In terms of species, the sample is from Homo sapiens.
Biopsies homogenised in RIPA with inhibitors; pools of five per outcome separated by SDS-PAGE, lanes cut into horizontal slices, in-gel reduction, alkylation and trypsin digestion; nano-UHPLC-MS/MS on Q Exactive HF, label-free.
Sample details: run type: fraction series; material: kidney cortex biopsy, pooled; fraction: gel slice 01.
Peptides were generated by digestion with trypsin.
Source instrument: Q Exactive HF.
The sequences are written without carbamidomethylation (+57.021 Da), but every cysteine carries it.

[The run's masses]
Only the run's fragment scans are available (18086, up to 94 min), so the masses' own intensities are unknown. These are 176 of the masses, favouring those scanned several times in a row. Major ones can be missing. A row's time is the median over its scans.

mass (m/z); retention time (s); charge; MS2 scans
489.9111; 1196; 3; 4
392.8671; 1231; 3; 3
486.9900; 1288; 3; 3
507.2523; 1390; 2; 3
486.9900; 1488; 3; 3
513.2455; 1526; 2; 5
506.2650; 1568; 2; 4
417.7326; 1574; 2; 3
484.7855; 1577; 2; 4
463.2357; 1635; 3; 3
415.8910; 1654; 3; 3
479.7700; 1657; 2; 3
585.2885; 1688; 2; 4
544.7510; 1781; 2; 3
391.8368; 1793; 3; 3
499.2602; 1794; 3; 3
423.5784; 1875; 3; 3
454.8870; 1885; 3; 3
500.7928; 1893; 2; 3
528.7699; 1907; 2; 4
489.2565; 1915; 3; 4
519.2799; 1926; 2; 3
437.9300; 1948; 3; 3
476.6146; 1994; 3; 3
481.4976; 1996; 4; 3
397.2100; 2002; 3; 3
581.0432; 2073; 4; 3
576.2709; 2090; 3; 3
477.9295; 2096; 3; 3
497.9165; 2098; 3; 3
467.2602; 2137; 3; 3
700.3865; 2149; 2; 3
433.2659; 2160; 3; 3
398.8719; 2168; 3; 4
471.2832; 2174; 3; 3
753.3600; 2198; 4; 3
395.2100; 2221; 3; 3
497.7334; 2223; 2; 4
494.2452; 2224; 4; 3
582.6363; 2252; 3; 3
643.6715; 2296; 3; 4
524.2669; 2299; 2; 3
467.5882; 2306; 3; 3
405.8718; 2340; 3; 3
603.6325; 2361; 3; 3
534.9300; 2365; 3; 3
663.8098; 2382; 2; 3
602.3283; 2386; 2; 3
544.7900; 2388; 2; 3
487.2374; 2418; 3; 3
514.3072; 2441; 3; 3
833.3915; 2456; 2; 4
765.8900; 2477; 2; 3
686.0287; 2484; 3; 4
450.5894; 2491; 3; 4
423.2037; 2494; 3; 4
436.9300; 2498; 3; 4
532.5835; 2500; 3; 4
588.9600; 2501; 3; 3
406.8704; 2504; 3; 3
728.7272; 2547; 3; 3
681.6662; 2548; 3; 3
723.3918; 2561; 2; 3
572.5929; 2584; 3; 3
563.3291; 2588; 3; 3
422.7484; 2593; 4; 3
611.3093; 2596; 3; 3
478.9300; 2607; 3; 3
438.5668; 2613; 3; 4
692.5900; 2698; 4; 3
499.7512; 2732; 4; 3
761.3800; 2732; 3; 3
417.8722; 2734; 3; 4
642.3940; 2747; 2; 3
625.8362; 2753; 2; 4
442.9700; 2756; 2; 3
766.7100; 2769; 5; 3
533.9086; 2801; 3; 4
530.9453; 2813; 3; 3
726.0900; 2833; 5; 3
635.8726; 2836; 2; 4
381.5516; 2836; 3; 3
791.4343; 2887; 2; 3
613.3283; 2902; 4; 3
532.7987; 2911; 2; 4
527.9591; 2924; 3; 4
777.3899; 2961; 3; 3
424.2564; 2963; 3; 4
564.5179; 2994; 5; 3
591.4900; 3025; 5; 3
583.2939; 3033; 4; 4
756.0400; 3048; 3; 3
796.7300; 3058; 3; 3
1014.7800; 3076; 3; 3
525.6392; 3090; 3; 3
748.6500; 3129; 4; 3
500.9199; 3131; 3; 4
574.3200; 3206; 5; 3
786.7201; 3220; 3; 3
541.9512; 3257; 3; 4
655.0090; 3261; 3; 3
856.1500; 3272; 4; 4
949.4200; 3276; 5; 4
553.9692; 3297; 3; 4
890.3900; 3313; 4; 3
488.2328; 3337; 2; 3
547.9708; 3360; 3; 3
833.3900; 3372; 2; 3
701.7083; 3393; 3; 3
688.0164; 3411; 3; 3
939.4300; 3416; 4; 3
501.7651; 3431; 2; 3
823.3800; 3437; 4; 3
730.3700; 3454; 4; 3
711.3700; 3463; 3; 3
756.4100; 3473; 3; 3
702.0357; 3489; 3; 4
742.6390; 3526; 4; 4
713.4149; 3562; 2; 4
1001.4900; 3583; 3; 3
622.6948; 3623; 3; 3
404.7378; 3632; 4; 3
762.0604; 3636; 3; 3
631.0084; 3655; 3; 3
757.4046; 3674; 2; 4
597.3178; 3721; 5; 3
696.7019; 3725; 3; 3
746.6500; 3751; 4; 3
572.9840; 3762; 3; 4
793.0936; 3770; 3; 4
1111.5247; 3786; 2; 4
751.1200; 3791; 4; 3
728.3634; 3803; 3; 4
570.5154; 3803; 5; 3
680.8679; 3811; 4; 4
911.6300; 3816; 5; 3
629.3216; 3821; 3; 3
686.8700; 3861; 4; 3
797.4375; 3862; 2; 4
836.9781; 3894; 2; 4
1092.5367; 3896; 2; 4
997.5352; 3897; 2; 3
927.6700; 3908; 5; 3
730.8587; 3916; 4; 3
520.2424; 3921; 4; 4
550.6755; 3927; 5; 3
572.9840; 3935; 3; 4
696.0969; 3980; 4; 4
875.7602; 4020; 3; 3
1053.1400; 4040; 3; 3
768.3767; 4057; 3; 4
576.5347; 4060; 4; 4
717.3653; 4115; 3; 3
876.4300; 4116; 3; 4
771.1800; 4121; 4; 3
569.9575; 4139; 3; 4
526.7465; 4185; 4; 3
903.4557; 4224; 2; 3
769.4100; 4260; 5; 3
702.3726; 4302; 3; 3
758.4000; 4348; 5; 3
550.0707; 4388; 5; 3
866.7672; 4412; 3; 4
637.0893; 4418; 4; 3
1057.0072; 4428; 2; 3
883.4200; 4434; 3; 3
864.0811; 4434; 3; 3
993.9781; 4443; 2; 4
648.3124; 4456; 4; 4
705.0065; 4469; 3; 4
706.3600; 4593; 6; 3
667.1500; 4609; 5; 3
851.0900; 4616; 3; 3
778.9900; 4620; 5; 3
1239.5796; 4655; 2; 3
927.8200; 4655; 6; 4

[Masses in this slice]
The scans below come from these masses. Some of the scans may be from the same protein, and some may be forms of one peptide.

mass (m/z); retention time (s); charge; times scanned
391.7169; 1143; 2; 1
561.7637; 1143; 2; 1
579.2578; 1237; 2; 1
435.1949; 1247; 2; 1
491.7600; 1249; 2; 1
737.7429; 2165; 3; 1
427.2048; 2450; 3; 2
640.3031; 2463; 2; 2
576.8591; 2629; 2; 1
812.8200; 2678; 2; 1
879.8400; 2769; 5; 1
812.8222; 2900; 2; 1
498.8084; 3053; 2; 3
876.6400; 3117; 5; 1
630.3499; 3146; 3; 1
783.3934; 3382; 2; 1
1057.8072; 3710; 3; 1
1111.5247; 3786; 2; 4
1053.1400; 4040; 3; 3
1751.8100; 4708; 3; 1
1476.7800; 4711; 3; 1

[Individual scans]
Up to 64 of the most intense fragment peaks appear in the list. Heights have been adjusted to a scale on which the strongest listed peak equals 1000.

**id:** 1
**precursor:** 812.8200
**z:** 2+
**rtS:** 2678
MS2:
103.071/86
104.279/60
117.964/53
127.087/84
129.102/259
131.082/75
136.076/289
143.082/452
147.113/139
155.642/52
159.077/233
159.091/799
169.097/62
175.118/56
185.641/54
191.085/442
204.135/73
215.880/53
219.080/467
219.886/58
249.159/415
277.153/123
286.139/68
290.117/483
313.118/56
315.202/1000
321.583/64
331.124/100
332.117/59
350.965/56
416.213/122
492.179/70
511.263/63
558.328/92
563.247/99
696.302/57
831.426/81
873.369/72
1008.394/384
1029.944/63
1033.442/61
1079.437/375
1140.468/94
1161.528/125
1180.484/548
Plausible peptides:
1. SMAMSEDFVM[Oxidation]EM[Oxidation]GK [moderate]
2. SMAM[Oxidation]SEDFVM[Oxidation]EMGK [very weak]
3. SMAM[Oxidation]SEDFVMEM[Oxidation]GK [very weak]
Same sequence; the site is what is uncertain.
Source protein: Low-density lipoprotein receptor-related protein 2 (LRP2, P98164)
Annotation under the best match: y1-H2O (129.102), y1 (147.113), a2 (191.085), y2 (204.135), b2 (219.080), b3 (290.117), y4-CH4SO (416.213), y5-CH4SO (563.247)

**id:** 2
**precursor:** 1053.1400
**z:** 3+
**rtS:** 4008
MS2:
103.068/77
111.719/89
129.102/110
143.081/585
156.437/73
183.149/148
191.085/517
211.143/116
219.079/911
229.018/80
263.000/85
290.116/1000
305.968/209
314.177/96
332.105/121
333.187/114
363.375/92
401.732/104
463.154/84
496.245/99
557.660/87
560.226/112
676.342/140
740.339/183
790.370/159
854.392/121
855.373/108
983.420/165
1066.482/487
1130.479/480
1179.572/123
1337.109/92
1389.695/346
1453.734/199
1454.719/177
Plausible peptides:
1. SMAMSEDFVMEMGKQPIIFENPM[Oxidation]YSAR picked at isotope +2 [weak]
2. SMAMSEDFVMEMGKQPIIFENP[Oxidation]MYSAR picked at isotope +2 [very weak]
Same sequence; the site is what is uncertain.
Source protein: Low-density lipoprotein receptor-related protein 2 (LRP2, P98164)
Annotation under the best match: internal PI-CO (183.149), a2 (191.085), internal PI (211.143), b2 (219.079), b3 (290.116), internal SED (332.105), y3 (333.187), y4 (496.245), y6-CH4SO (676.342), y6 (740.339), y7 (854.392), y8 (983.420), y9 (1130.479), y10-CH4SO (1179.572), y12 (1453.734)

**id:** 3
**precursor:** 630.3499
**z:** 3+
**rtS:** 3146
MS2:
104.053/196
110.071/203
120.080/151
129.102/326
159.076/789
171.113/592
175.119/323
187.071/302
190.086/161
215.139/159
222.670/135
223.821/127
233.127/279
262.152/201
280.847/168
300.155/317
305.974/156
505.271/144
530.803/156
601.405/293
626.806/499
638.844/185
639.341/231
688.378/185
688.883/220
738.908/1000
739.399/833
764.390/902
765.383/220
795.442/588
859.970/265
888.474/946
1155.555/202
Plausible peptides:
1. LGELTVTDRTSDSLLLR [very strong]
Source protein: Tenascin-X (TNXB, P22105)
Annotation: internal GE-CO (159.076), b2 (171.113), y1 (175.119), internal GE (187.071), internal LT (215.139), b3 (300.155), y9++ (530.803), y5 (601.405), y11++ (638.844), y11++ isotope (639.341), y12++ (688.378), y12++ isotope (688.883), y13++ (738.908), y14++ (795.442), y15++ (859.970), y16++ (888.474)

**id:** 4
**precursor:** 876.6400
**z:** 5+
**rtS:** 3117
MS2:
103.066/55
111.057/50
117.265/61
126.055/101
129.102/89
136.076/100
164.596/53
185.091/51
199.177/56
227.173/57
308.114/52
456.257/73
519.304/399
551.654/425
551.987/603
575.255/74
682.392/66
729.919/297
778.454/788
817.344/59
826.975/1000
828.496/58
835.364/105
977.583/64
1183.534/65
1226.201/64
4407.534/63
Plausible peptides:
1. QTTNFENPIYAQMENEQKESVAATPPPSPSLPAKPKPPSR picked at isotope +2 [very weak]
2. QTTNFENPIYAQMEN[Deamidated]EQKESVAATPPPSPSLPAKPKPPSR picked at isotope +1 [very weak]
3. QTTNFENPIYAQ[Deamidated]MENEQKESVAATPPPSPSLPAKPKPPSR picked at isotope +1 [very weak]
4. QTTNFENPIYAQMENEQ[Deamidated]KESVAATPPPSPSLPAKPKPPSR picked at isotope +1 [very weak]
The 1 Da shift has two readings: isotope or deamidation.
Source protein: Low-density lipoprotein receptor-related protein 2 (LRP2, P98164), if the peptide is right
Annotation under the best match: imm Y (136.076), internal PS (185.091), y4 (456.257), y15+++ (519.304), y16+++ (551.654), y16+++ isotope (551.987), b5-NH3 (575.255), y14++ (729.919), y15++ (778.454), b7-H2O (817.344), y16++ (826.975), b7 (835.364), y9 (977.583), b20-NH3++ (1183.534)

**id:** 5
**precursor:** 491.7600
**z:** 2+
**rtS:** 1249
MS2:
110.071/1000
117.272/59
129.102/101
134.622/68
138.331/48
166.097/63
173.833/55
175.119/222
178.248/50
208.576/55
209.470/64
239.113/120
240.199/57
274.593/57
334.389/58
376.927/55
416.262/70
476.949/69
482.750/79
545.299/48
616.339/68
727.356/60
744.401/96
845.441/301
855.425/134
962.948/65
Plausible peptides:
1. HTQAELQR [strong]
Source protein: Laminin subunit beta-2 (LAMB2, P55268)
Annotation: imm H (110.071), y1 (175.119), b2 (239.113), y3 (416.262), prec-H2O++ (482.750), y4 (545.299), y5 (616.339), y6 (744.401), y7 (845.441)

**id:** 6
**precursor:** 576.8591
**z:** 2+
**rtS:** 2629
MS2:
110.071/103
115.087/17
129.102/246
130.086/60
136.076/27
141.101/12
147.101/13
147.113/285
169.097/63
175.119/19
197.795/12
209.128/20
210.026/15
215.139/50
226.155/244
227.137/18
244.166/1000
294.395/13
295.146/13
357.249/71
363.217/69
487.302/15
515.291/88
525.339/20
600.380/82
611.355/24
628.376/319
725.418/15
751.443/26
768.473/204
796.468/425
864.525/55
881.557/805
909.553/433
Plausible peptides:
1. RTGSLLPALPK [very strong]
Source protein: Low-density lipoprotein receptor-related protein 2 (LRP2, P98164)
Annotation: y1-H2O (129.102), y1-NH3 (130.086), internal PA-CO (141.101), y1 (147.113), internal PA (169.097), y2-H2O (226.155), y2-NH3 (227.137), y2 (244.166), y3 (357.249), b7++ (363.217), b5 (515.291), y5 (525.339), a6 (600.380), b6-NH3 (611.355), b6 (628.376), a8 (768.473), b8 (796.468), a9 (881.557), b9 (909.553)

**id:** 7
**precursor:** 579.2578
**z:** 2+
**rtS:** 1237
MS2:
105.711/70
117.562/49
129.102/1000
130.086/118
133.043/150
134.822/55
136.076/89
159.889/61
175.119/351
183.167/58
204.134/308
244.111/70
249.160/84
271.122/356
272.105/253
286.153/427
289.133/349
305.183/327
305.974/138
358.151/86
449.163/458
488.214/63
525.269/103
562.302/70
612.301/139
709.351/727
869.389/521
Plausible peptides:
1. CKCPSGYTGK [very strong]
Source protein: Low-density lipoprotein receptor-related protein 2 (LRP2, P98164)
Annotation: y1-H2O (129.102), y1-NH3 (130.086), a1 (133.043), imm Y (136.076), y2 (204.134), b2-H2O (271.122), b2-NH3 (272.105), b2 (289.133), y3 (305.183), b3 (449.163), y5 (525.269), y6 (612.301), y7 (709.351), y8 (869.389)

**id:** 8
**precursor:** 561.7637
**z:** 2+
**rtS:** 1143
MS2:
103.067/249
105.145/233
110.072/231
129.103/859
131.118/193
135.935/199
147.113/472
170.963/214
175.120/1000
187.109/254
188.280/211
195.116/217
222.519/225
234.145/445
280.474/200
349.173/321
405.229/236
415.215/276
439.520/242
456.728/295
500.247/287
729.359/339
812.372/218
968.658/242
Plausible peptides: no confident match

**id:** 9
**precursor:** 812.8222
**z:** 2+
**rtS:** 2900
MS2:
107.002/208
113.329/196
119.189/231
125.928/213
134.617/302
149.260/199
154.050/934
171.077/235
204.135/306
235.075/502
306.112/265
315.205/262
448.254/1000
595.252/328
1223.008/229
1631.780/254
Plausible peptides:
1. SM[Oxidation]AM[Oxidation]SEDFVMEMGK [moderate]
2. SM[Oxidation]AMSEDFVM[Oxidation]EMGK [very weak]
Same sequence; the site is what is uncertain.
Source protein: Low-density lipoprotein receptor-related protein 2 (LRP2, P98164)
Annotation under the best match: b2-CH4SO (171.077), y2 (204.135), b2 (235.075), b3 (306.112), y5 (595.252)

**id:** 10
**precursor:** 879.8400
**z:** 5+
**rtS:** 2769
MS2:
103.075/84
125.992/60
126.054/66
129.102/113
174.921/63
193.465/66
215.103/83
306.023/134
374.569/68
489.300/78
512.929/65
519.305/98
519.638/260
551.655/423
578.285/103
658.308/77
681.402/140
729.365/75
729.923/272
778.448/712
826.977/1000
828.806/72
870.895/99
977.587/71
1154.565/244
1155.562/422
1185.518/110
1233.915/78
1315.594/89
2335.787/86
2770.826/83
Plausible peptides:
1. QTTNFENPIYAQM[Oxidation]ENEQKESVAATPPPSPSLPAKPKPPSR picked at isotope +2 [very weak]
2. QTTN[Deamidated]FENPIYAQM[Oxidation]ENEQKESVAATPPPSPSLPAKPKPPSR picked at isotope +1 [very weak]
3. QTTNFEN[Deamidated]PIYAQM[Oxidation]ENEQKESVAATPPPSPSLPAKPKPPSR picked at isotope +1 [very weak]
4. QTTNFENPIYAQM[Oxidation]EN[Deamidated]EQKESVAATPPPSPSLPAKPKPPSR picked at isotope +1 [very weak]
The 1 Da shift has two readings: isotope or deamidation.
Source protein: Low-density lipoprotein receptor-related protein 2 (LRP2, P98164), if the peptide is right
Annotation under the best match: y9++ (489.300), y15+++ (519.305), y15+++ isotope (519.638), y16+++ (551.655), y6 (681.402), y14++ (729.923), y15++ (778.448), y16++ (826.977), y9 (977.587)

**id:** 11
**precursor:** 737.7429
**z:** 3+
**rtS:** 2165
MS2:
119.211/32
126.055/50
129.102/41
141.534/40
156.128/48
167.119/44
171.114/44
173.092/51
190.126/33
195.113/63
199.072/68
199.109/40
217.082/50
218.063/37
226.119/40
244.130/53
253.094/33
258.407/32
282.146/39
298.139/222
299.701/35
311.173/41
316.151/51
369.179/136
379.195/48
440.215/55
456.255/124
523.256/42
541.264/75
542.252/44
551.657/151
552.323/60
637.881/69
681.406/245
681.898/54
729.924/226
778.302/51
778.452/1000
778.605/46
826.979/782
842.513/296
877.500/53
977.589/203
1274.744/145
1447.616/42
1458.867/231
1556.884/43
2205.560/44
Plausible peptides:
1. ESVAATPPPSPSLPAKPKPPSR [strong]
Source protein: Low-density lipoprotein receptor-related protein 2 (LRP2, P98164)
Annotation: internal PP-CO (167.119), internal VA (171.114), internal AT (173.092), internal PP (195.113), b2-H2O (199.072), internal TP (199.109), b2 (217.082), internal AAT-H2O (226.119), internal AAT (244.130), internal PPS (282.146), b3-H2O (298.139), b3 (316.151), b4-H2O (369.179), internal PPPS (379.195), b5-H2O (440.215), y4 (456.255), b6-H2O (541.264), y12++ (637.881), y6 (681.406), y14++ (729.924), y15++ (778.452), y16++ (826.979), y17++ (877.500), y9 (977.589), y12 (1274.744)

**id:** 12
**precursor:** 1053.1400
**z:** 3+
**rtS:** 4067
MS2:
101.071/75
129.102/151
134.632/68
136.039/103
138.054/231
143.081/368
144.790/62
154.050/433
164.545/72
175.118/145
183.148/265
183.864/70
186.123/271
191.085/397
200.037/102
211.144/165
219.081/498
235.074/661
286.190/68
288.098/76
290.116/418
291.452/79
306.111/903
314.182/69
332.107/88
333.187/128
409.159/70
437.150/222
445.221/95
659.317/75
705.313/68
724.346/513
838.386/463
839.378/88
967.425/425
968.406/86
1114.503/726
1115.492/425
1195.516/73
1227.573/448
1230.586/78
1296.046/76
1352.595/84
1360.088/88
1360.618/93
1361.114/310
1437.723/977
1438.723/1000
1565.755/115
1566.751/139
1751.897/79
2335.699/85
Plausible peptides:
1. SM[Oxidation]AMSEDFVMEMGKQPIIFENPMYSAR picked at isotope +2 [weak]
2. SM[Oxidation]AMSEDFVMEMGKQ[Deamidated]PIIFENPMYSAR picked at isotope +1 [very weak]
3. SMAM[Oxidation]SEDFVMEMGKQPIIFENPMYSAR picked at isotope +2 [very weak]
Source protein: Low-density lipoprotein receptor-related protein 2 (LRP2, P98164)
Annotation under the best match: imm Q (101.071), y1 (175.118), internal PI-CO (183.148), internal GK (186.123), internal M[Oxidation]A-CO (191.085), internal PI (211.144), internal M[Oxidation]A (219.081), b2 (235.074), b3-H2O (288.098), internal AMS (290.116), b3 (306.111), internal GKQ (314.182), internal SED (332.107), y3 (333.187), a4 (409.159), b4 (437.150), internal MGKQ (445.221), y6 (724.346), y7 (838.386), y8 (967.425), y9 (1114.503), y10 (1227.573), y12 (1437.723), y12 isotope (1438.723), y13 (1565.755), y13 isotope (1566.751)

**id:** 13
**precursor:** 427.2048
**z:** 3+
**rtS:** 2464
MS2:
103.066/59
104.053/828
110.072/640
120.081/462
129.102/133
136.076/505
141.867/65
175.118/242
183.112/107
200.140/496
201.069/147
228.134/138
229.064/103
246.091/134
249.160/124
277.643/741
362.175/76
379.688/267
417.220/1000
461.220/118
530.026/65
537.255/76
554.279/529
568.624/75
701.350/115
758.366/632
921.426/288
Plausible peptides:
1. MNLYGFHGGQR [very strong]
Source protein: Tenascin-X (TNXB, P22105)
Annotation: imm M (104.053), imm H (110.072), imm F (120.081), imm Y (136.076), y1 (175.118), internal NL-CO (200.140), internal NL (228.134), b2-NH3 (229.064), b2 (246.091), y5++ (277.643), y7++ (379.688), y4 (417.220), y8++ (461.220), y5-NH3 (537.255), y5 (554.279), y6 (701.350), y7 (758.366), y8 (921.426)

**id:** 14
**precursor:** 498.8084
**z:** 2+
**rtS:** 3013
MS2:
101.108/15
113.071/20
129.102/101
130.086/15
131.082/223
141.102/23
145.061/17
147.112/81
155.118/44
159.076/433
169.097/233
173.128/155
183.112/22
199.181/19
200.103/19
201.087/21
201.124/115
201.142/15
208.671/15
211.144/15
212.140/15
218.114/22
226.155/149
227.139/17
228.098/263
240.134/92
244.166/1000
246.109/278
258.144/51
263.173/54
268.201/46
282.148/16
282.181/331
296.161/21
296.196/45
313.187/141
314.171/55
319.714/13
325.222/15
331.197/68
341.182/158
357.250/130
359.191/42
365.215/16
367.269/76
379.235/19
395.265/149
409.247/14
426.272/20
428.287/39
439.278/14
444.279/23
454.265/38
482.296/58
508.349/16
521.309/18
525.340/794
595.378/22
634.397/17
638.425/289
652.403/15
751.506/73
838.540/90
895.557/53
Compared with scan 6, the neutral mass is about 156.10 Da lighter. Shared peaks include scan 6's y1, y2, y3 and y5. Shifted by that mass: scan 6's b5 to 359.191 (b4 here).
Plausible peptides:
1. TGSLLPALPK [very strong]
Source protein: Low-density lipoprotein receptor-related protein 2 (LRP2, P98164)
Annotation: imm K (101.108), y1-H2O (129.102), y1-NH3 (130.086), a2 (131.082), internal PA-CO (141.102), internal GS (145.061), y1 (147.112), b2 (159.076), internal PA (169.097), internal SL-CO (173.128), internal SL-H2O (183.112), internal SL (201.124), internal LP (211.144), a3 (218.114), y2-H2O (226.155), y2-NH3 (227.139), b3-H2O (228.098), internal GSL-H2O (240.134), y2 (244.166), b3 (246.109), internal GSL (258.144), y5++ (263.173), internal LPA (282.181), y6++ (319.714), a4 (331.197), b4-H2O (341.182), y3 (357.250), b4 (359.191), internal PALP (379.235), internal LLPA (395.265), y4 (428.287), y9-H2O++ (439.278), b5-H2O (454.265), y5 (525.340), y6 (638.425), y7 (751.506), y8 (838.540), y9 (895.557)

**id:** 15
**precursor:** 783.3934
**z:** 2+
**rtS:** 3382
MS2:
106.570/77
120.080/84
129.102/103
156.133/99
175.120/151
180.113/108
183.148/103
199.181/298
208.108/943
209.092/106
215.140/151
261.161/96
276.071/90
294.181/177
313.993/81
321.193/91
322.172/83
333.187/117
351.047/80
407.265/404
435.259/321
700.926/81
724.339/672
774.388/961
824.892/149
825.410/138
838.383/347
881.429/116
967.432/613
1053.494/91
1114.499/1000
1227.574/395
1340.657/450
Plausible peptides:
1. QPIIFENPMYSAR [very strong]
Source protein: Low-density lipoprotein receptor-related protein 2 (LRP2, P98164)
Annotation: imm F (120.080), y1 (175.120), b2-H2O (208.108), b2-NH3 (209.092), internal IF (261.161), b3-H2O (321.193), b3-NH3 (322.172), y3 (333.187), b4-NH3 (435.259), y6 (724.339), prec-H2O++ (774.388), b7-NH3 (825.410), y7 (838.383), y8 (967.432), b9-NH3 (1053.494), y9 (1114.499), y10 (1227.574), y11 (1340.657)

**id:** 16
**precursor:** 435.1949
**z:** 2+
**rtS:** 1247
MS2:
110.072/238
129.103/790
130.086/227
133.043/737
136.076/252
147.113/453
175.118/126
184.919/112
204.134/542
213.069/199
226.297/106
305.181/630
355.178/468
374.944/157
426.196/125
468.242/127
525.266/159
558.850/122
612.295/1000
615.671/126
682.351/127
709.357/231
Relative to scan 7, the neutral mass is about 288.13 Da lighter. Shared peaks include that scan's y2, y3, y5, y6 and y7.
Plausible peptides:
1. CPSGYTGK [very strong]
Source protein: Low-density lipoprotein receptor-related protein 2 (LRP2, P98164)
Annotation: y1-H2O (129.103), y1-NH3 (130.086), a1 (133.043), imm Y (136.076), y1 (147.113), y2 (204.134), y3 (305.181), y7++ (355.178), y4 (468.242), y5 (525.266), y6 (612.295), y7 (709.357)

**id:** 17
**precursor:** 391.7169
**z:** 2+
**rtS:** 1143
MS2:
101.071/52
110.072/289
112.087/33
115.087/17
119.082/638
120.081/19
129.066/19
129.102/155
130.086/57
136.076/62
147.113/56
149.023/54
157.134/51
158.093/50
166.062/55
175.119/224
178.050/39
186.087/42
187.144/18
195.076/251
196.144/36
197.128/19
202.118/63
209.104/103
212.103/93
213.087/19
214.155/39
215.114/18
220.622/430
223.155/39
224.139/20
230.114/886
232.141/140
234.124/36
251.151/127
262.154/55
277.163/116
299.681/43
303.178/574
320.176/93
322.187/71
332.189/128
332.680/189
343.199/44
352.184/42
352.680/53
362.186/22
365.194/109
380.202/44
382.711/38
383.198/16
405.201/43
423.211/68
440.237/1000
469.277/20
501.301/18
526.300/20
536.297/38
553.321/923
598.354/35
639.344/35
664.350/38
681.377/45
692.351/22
Plausible peptides:
1. GATLQHR [moderate]
Source protein: Autophagy-related protein 2 homolog B (ATG2B, Q96BY7), if the peptide is right
Annotation: a2 (101.071), imm H (110.072), imm R-NH3 (112.087), b2 (129.066), y1-NH3 (158.093), y1 (175.119), a3 (202.118), b3-H2O (212.103), b3 (230.114), y4++ (277.163), b4 (343.199), prec-H2O++ (382.711), y3-NH3 (423.211), y3 (440.237), y4-NH3 (536.297), y4 (553.321)

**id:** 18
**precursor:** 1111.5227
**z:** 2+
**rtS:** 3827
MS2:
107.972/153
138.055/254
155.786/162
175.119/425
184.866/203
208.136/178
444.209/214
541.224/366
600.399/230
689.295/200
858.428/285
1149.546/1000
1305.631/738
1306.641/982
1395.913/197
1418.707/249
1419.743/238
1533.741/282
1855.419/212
Plausible peptides:
1. SGADLNMDIGVSGFGPETAIDR [strong]
Source protein: Low-density lipoprotein receptor-related protein 2 (LRP2, P98164)
Annotation: y1 (175.119), b5 (444.209), b6-NH3 (541.224), b7 (689.295), y8 (858.428), y11 (1149.546), y13 (1305.631), y13 isotope (1306.641), y14 (1418.707), y15 (1533.741)

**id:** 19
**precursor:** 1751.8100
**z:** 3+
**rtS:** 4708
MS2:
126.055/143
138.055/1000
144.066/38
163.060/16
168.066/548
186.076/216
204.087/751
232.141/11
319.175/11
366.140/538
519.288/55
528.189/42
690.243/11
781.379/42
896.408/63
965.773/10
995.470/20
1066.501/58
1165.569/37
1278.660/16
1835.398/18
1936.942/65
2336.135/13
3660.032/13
Plausible peptides: no peptide assigned

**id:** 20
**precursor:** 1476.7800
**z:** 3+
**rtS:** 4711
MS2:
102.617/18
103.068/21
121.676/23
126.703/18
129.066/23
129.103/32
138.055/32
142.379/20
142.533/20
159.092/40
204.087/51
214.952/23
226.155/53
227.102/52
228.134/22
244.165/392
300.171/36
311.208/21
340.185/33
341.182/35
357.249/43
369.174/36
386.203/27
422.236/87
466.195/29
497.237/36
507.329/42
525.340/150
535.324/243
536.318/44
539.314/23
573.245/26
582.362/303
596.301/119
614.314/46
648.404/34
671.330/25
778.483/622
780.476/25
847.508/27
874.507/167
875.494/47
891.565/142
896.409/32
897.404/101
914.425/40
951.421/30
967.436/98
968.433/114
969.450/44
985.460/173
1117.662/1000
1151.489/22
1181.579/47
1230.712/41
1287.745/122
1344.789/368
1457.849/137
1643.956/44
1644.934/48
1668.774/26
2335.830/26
Plausible peptides:
1. SIEEACFTLQYLNKLSMKPEPLFRSVGNTIDPVILFQK picked at isotope +2 [weak]
2. SIEEACFTLQYLN[Deamidated]KLSMKPEPLFRSVGNTIDPVILFQK picked at isotope +1 [very weak]
3. SIEEACFTLQYLNKLSMKPEPLFRSVGN[Deamidated]TIDPVILFQK picked at isotope +1 [very weak]
The 1 Da shift has two readings: isotope or deamidation.
Source protein: Microtubule-associated protein 1B (MAP1B, P46821), if the peptide is right
Annotation under the best match: y1-H2O (129.103), y3 (422.236), y4 (535.324), y5 (648.404), y11 (1287.745)

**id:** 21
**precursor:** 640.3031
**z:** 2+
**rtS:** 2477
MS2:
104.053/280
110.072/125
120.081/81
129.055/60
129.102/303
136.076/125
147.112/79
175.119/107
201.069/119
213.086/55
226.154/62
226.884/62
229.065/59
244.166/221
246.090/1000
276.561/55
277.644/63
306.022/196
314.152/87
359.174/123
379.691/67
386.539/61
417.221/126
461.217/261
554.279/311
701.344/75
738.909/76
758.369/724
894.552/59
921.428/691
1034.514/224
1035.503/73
Same neutral mass as scan 13, at another charge and at about the same time. Recurring here: scan 13's y4, y5, y5++, y6, y7, y7++, y8 and y8++.
Plausible peptides:
1. MNLYGFHGGQR [very strong]
Source protein: Tenascin-X (TNXB, P22105)
Annotation: imm M (104.053), imm H (110.072), imm F (120.081), imm Y (136.076), y1 (175.119), b2-NH3 (229.065), b2 (246.090), y5++ (277.644), b3 (359.174), y7++ (379.691), y4 (417.221), y8++ (461.217), y5 (554.279), y6 (701.344), y7 (758.369), y8 (921.428), y9 (1034.514)

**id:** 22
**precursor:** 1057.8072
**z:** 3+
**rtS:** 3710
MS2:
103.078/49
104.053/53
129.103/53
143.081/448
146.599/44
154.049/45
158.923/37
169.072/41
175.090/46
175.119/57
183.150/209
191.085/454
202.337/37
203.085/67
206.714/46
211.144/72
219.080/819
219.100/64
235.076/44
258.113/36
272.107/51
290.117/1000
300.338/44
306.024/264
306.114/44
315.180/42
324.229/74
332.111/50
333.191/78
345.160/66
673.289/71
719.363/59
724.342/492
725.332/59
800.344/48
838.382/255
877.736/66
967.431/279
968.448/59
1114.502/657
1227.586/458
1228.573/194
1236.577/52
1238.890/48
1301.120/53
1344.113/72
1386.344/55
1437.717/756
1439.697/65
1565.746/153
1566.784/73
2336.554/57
Relative to scan 15, the neutral mass is about 1605.63 Da heavier. The peaks in common include scan 15's y1, y3, y6, y7, y8, y9 and y10.
Plausible peptides:
1. SMAMSEDFVM[Oxidation]EM[Oxidation]GKQPIIFENPMYSAR [weak]
2. SMAM[Oxidation]SEDFVM[Oxidation]EMGKQPIIFENPMYSAR [very weak]
3. SMAM[Oxidation]SEDFVMEM[Oxidation]GKQPIIFENPMYSAR [very weak]
Same sequence; the site is what is uncertain.
Source protein: Low-density lipoprotein receptor-related protein 2 (LRP2, P98164)
Annotation under the best match: imm M (104.053), internal MA-CO (175.090), y1 (175.119), internal PI-CO (183.150), a2 (191.085), internal MA (203.085), internal PI (211.144), b2 (219.080), b3-H2O (272.107), b3 (290.117), y3-H2O (315.180), internal PII (324.229), internal SED (332.111), y3 (333.191), y12++ (719.363), y6 (724.342), y7 (838.382), y8 (967.431), y9 (1114.502), y10 (1227.586), y12 (1437.717)

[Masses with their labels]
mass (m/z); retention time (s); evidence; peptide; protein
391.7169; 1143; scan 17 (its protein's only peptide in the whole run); GATLQHR (uncertain); ATG2B, if the peptide is right (rests on one peptide)
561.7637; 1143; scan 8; unknown; -
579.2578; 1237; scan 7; CKCPSGYTGK; LRP2
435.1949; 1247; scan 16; CPSGYTGK; LRP2
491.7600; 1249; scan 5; HTQAELQR; LAMB2
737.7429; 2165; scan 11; ESVAATPPPSPSLPAKPKPPSR; LRP2
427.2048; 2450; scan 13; MNLYGFHGGQR; TNXB
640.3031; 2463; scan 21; MNLYGFHGGQR; TNXB
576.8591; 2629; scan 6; RTGSLLPALPK; LRP2
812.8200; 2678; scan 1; SMAMSEDFVM[Oxidation]EM[Oxidation]GK (site uncertain); LRP2
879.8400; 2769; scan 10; QTTNFENPIYAQM[Oxidation]ENEQKESVAATPPPSPSLPAKPKPPSR picked at isotope +2 (only a guess); LRP2, if the peptide is right
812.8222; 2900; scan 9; SM[Oxidation]AM[Oxidation]SEDFVMEMGK (site uncertain); LRP2
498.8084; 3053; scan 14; TGSLLPALPK; LRP2
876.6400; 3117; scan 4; QTTNFENPIYAQMENEQKESVAATPPPSPSLPAKPKPPSR picked at isotope +2 (only a guess); LRP2, if the peptide is right
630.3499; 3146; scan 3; LGELTVTDRTSDSLLLR; TNXB
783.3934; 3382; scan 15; QPIIFENPMYSAR; LRP2
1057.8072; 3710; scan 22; SMAMSEDFVM[Oxidation]EM[Oxidation]GKQPIIFENPMYSAR (site uncertain); LRP2
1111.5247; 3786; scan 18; SGADLNMDIGVSGFGPETAIDR; LRP2
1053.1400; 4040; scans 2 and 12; SMAMSEDFVMEMGKQPIIFENPM[Oxidation]YSAR picked at isotope +2 (site uncertain); LRP2
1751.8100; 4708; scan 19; unknown; -
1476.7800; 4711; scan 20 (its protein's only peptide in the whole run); SIEEACFTLQYLNKLSMKPEPLFRSVGNTIDPVILFQK picked at isotope +2 (only a guess); MAP1B, if the peptide is right (rests on one peptide)

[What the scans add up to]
- Scans 1, 2, 6, 7, 9, 11, 12, 14, 15, 16, 18 and 22: 9 peptides of Low-density lipoprotein receptor-related protein 2 (LRP2, P98164). These scans cover residues 4399-4408, 4450-4460, 4481-4529 and 4607-4628 of its 4655 residues. Scans 4 and 10 may belong here too.
- Scans 3, 13 and 21: 2 peptides of Tenascin-X (TNXB, P22105). These scans cover residues 1065-1081 and 2053-2063 of its 4244 residues.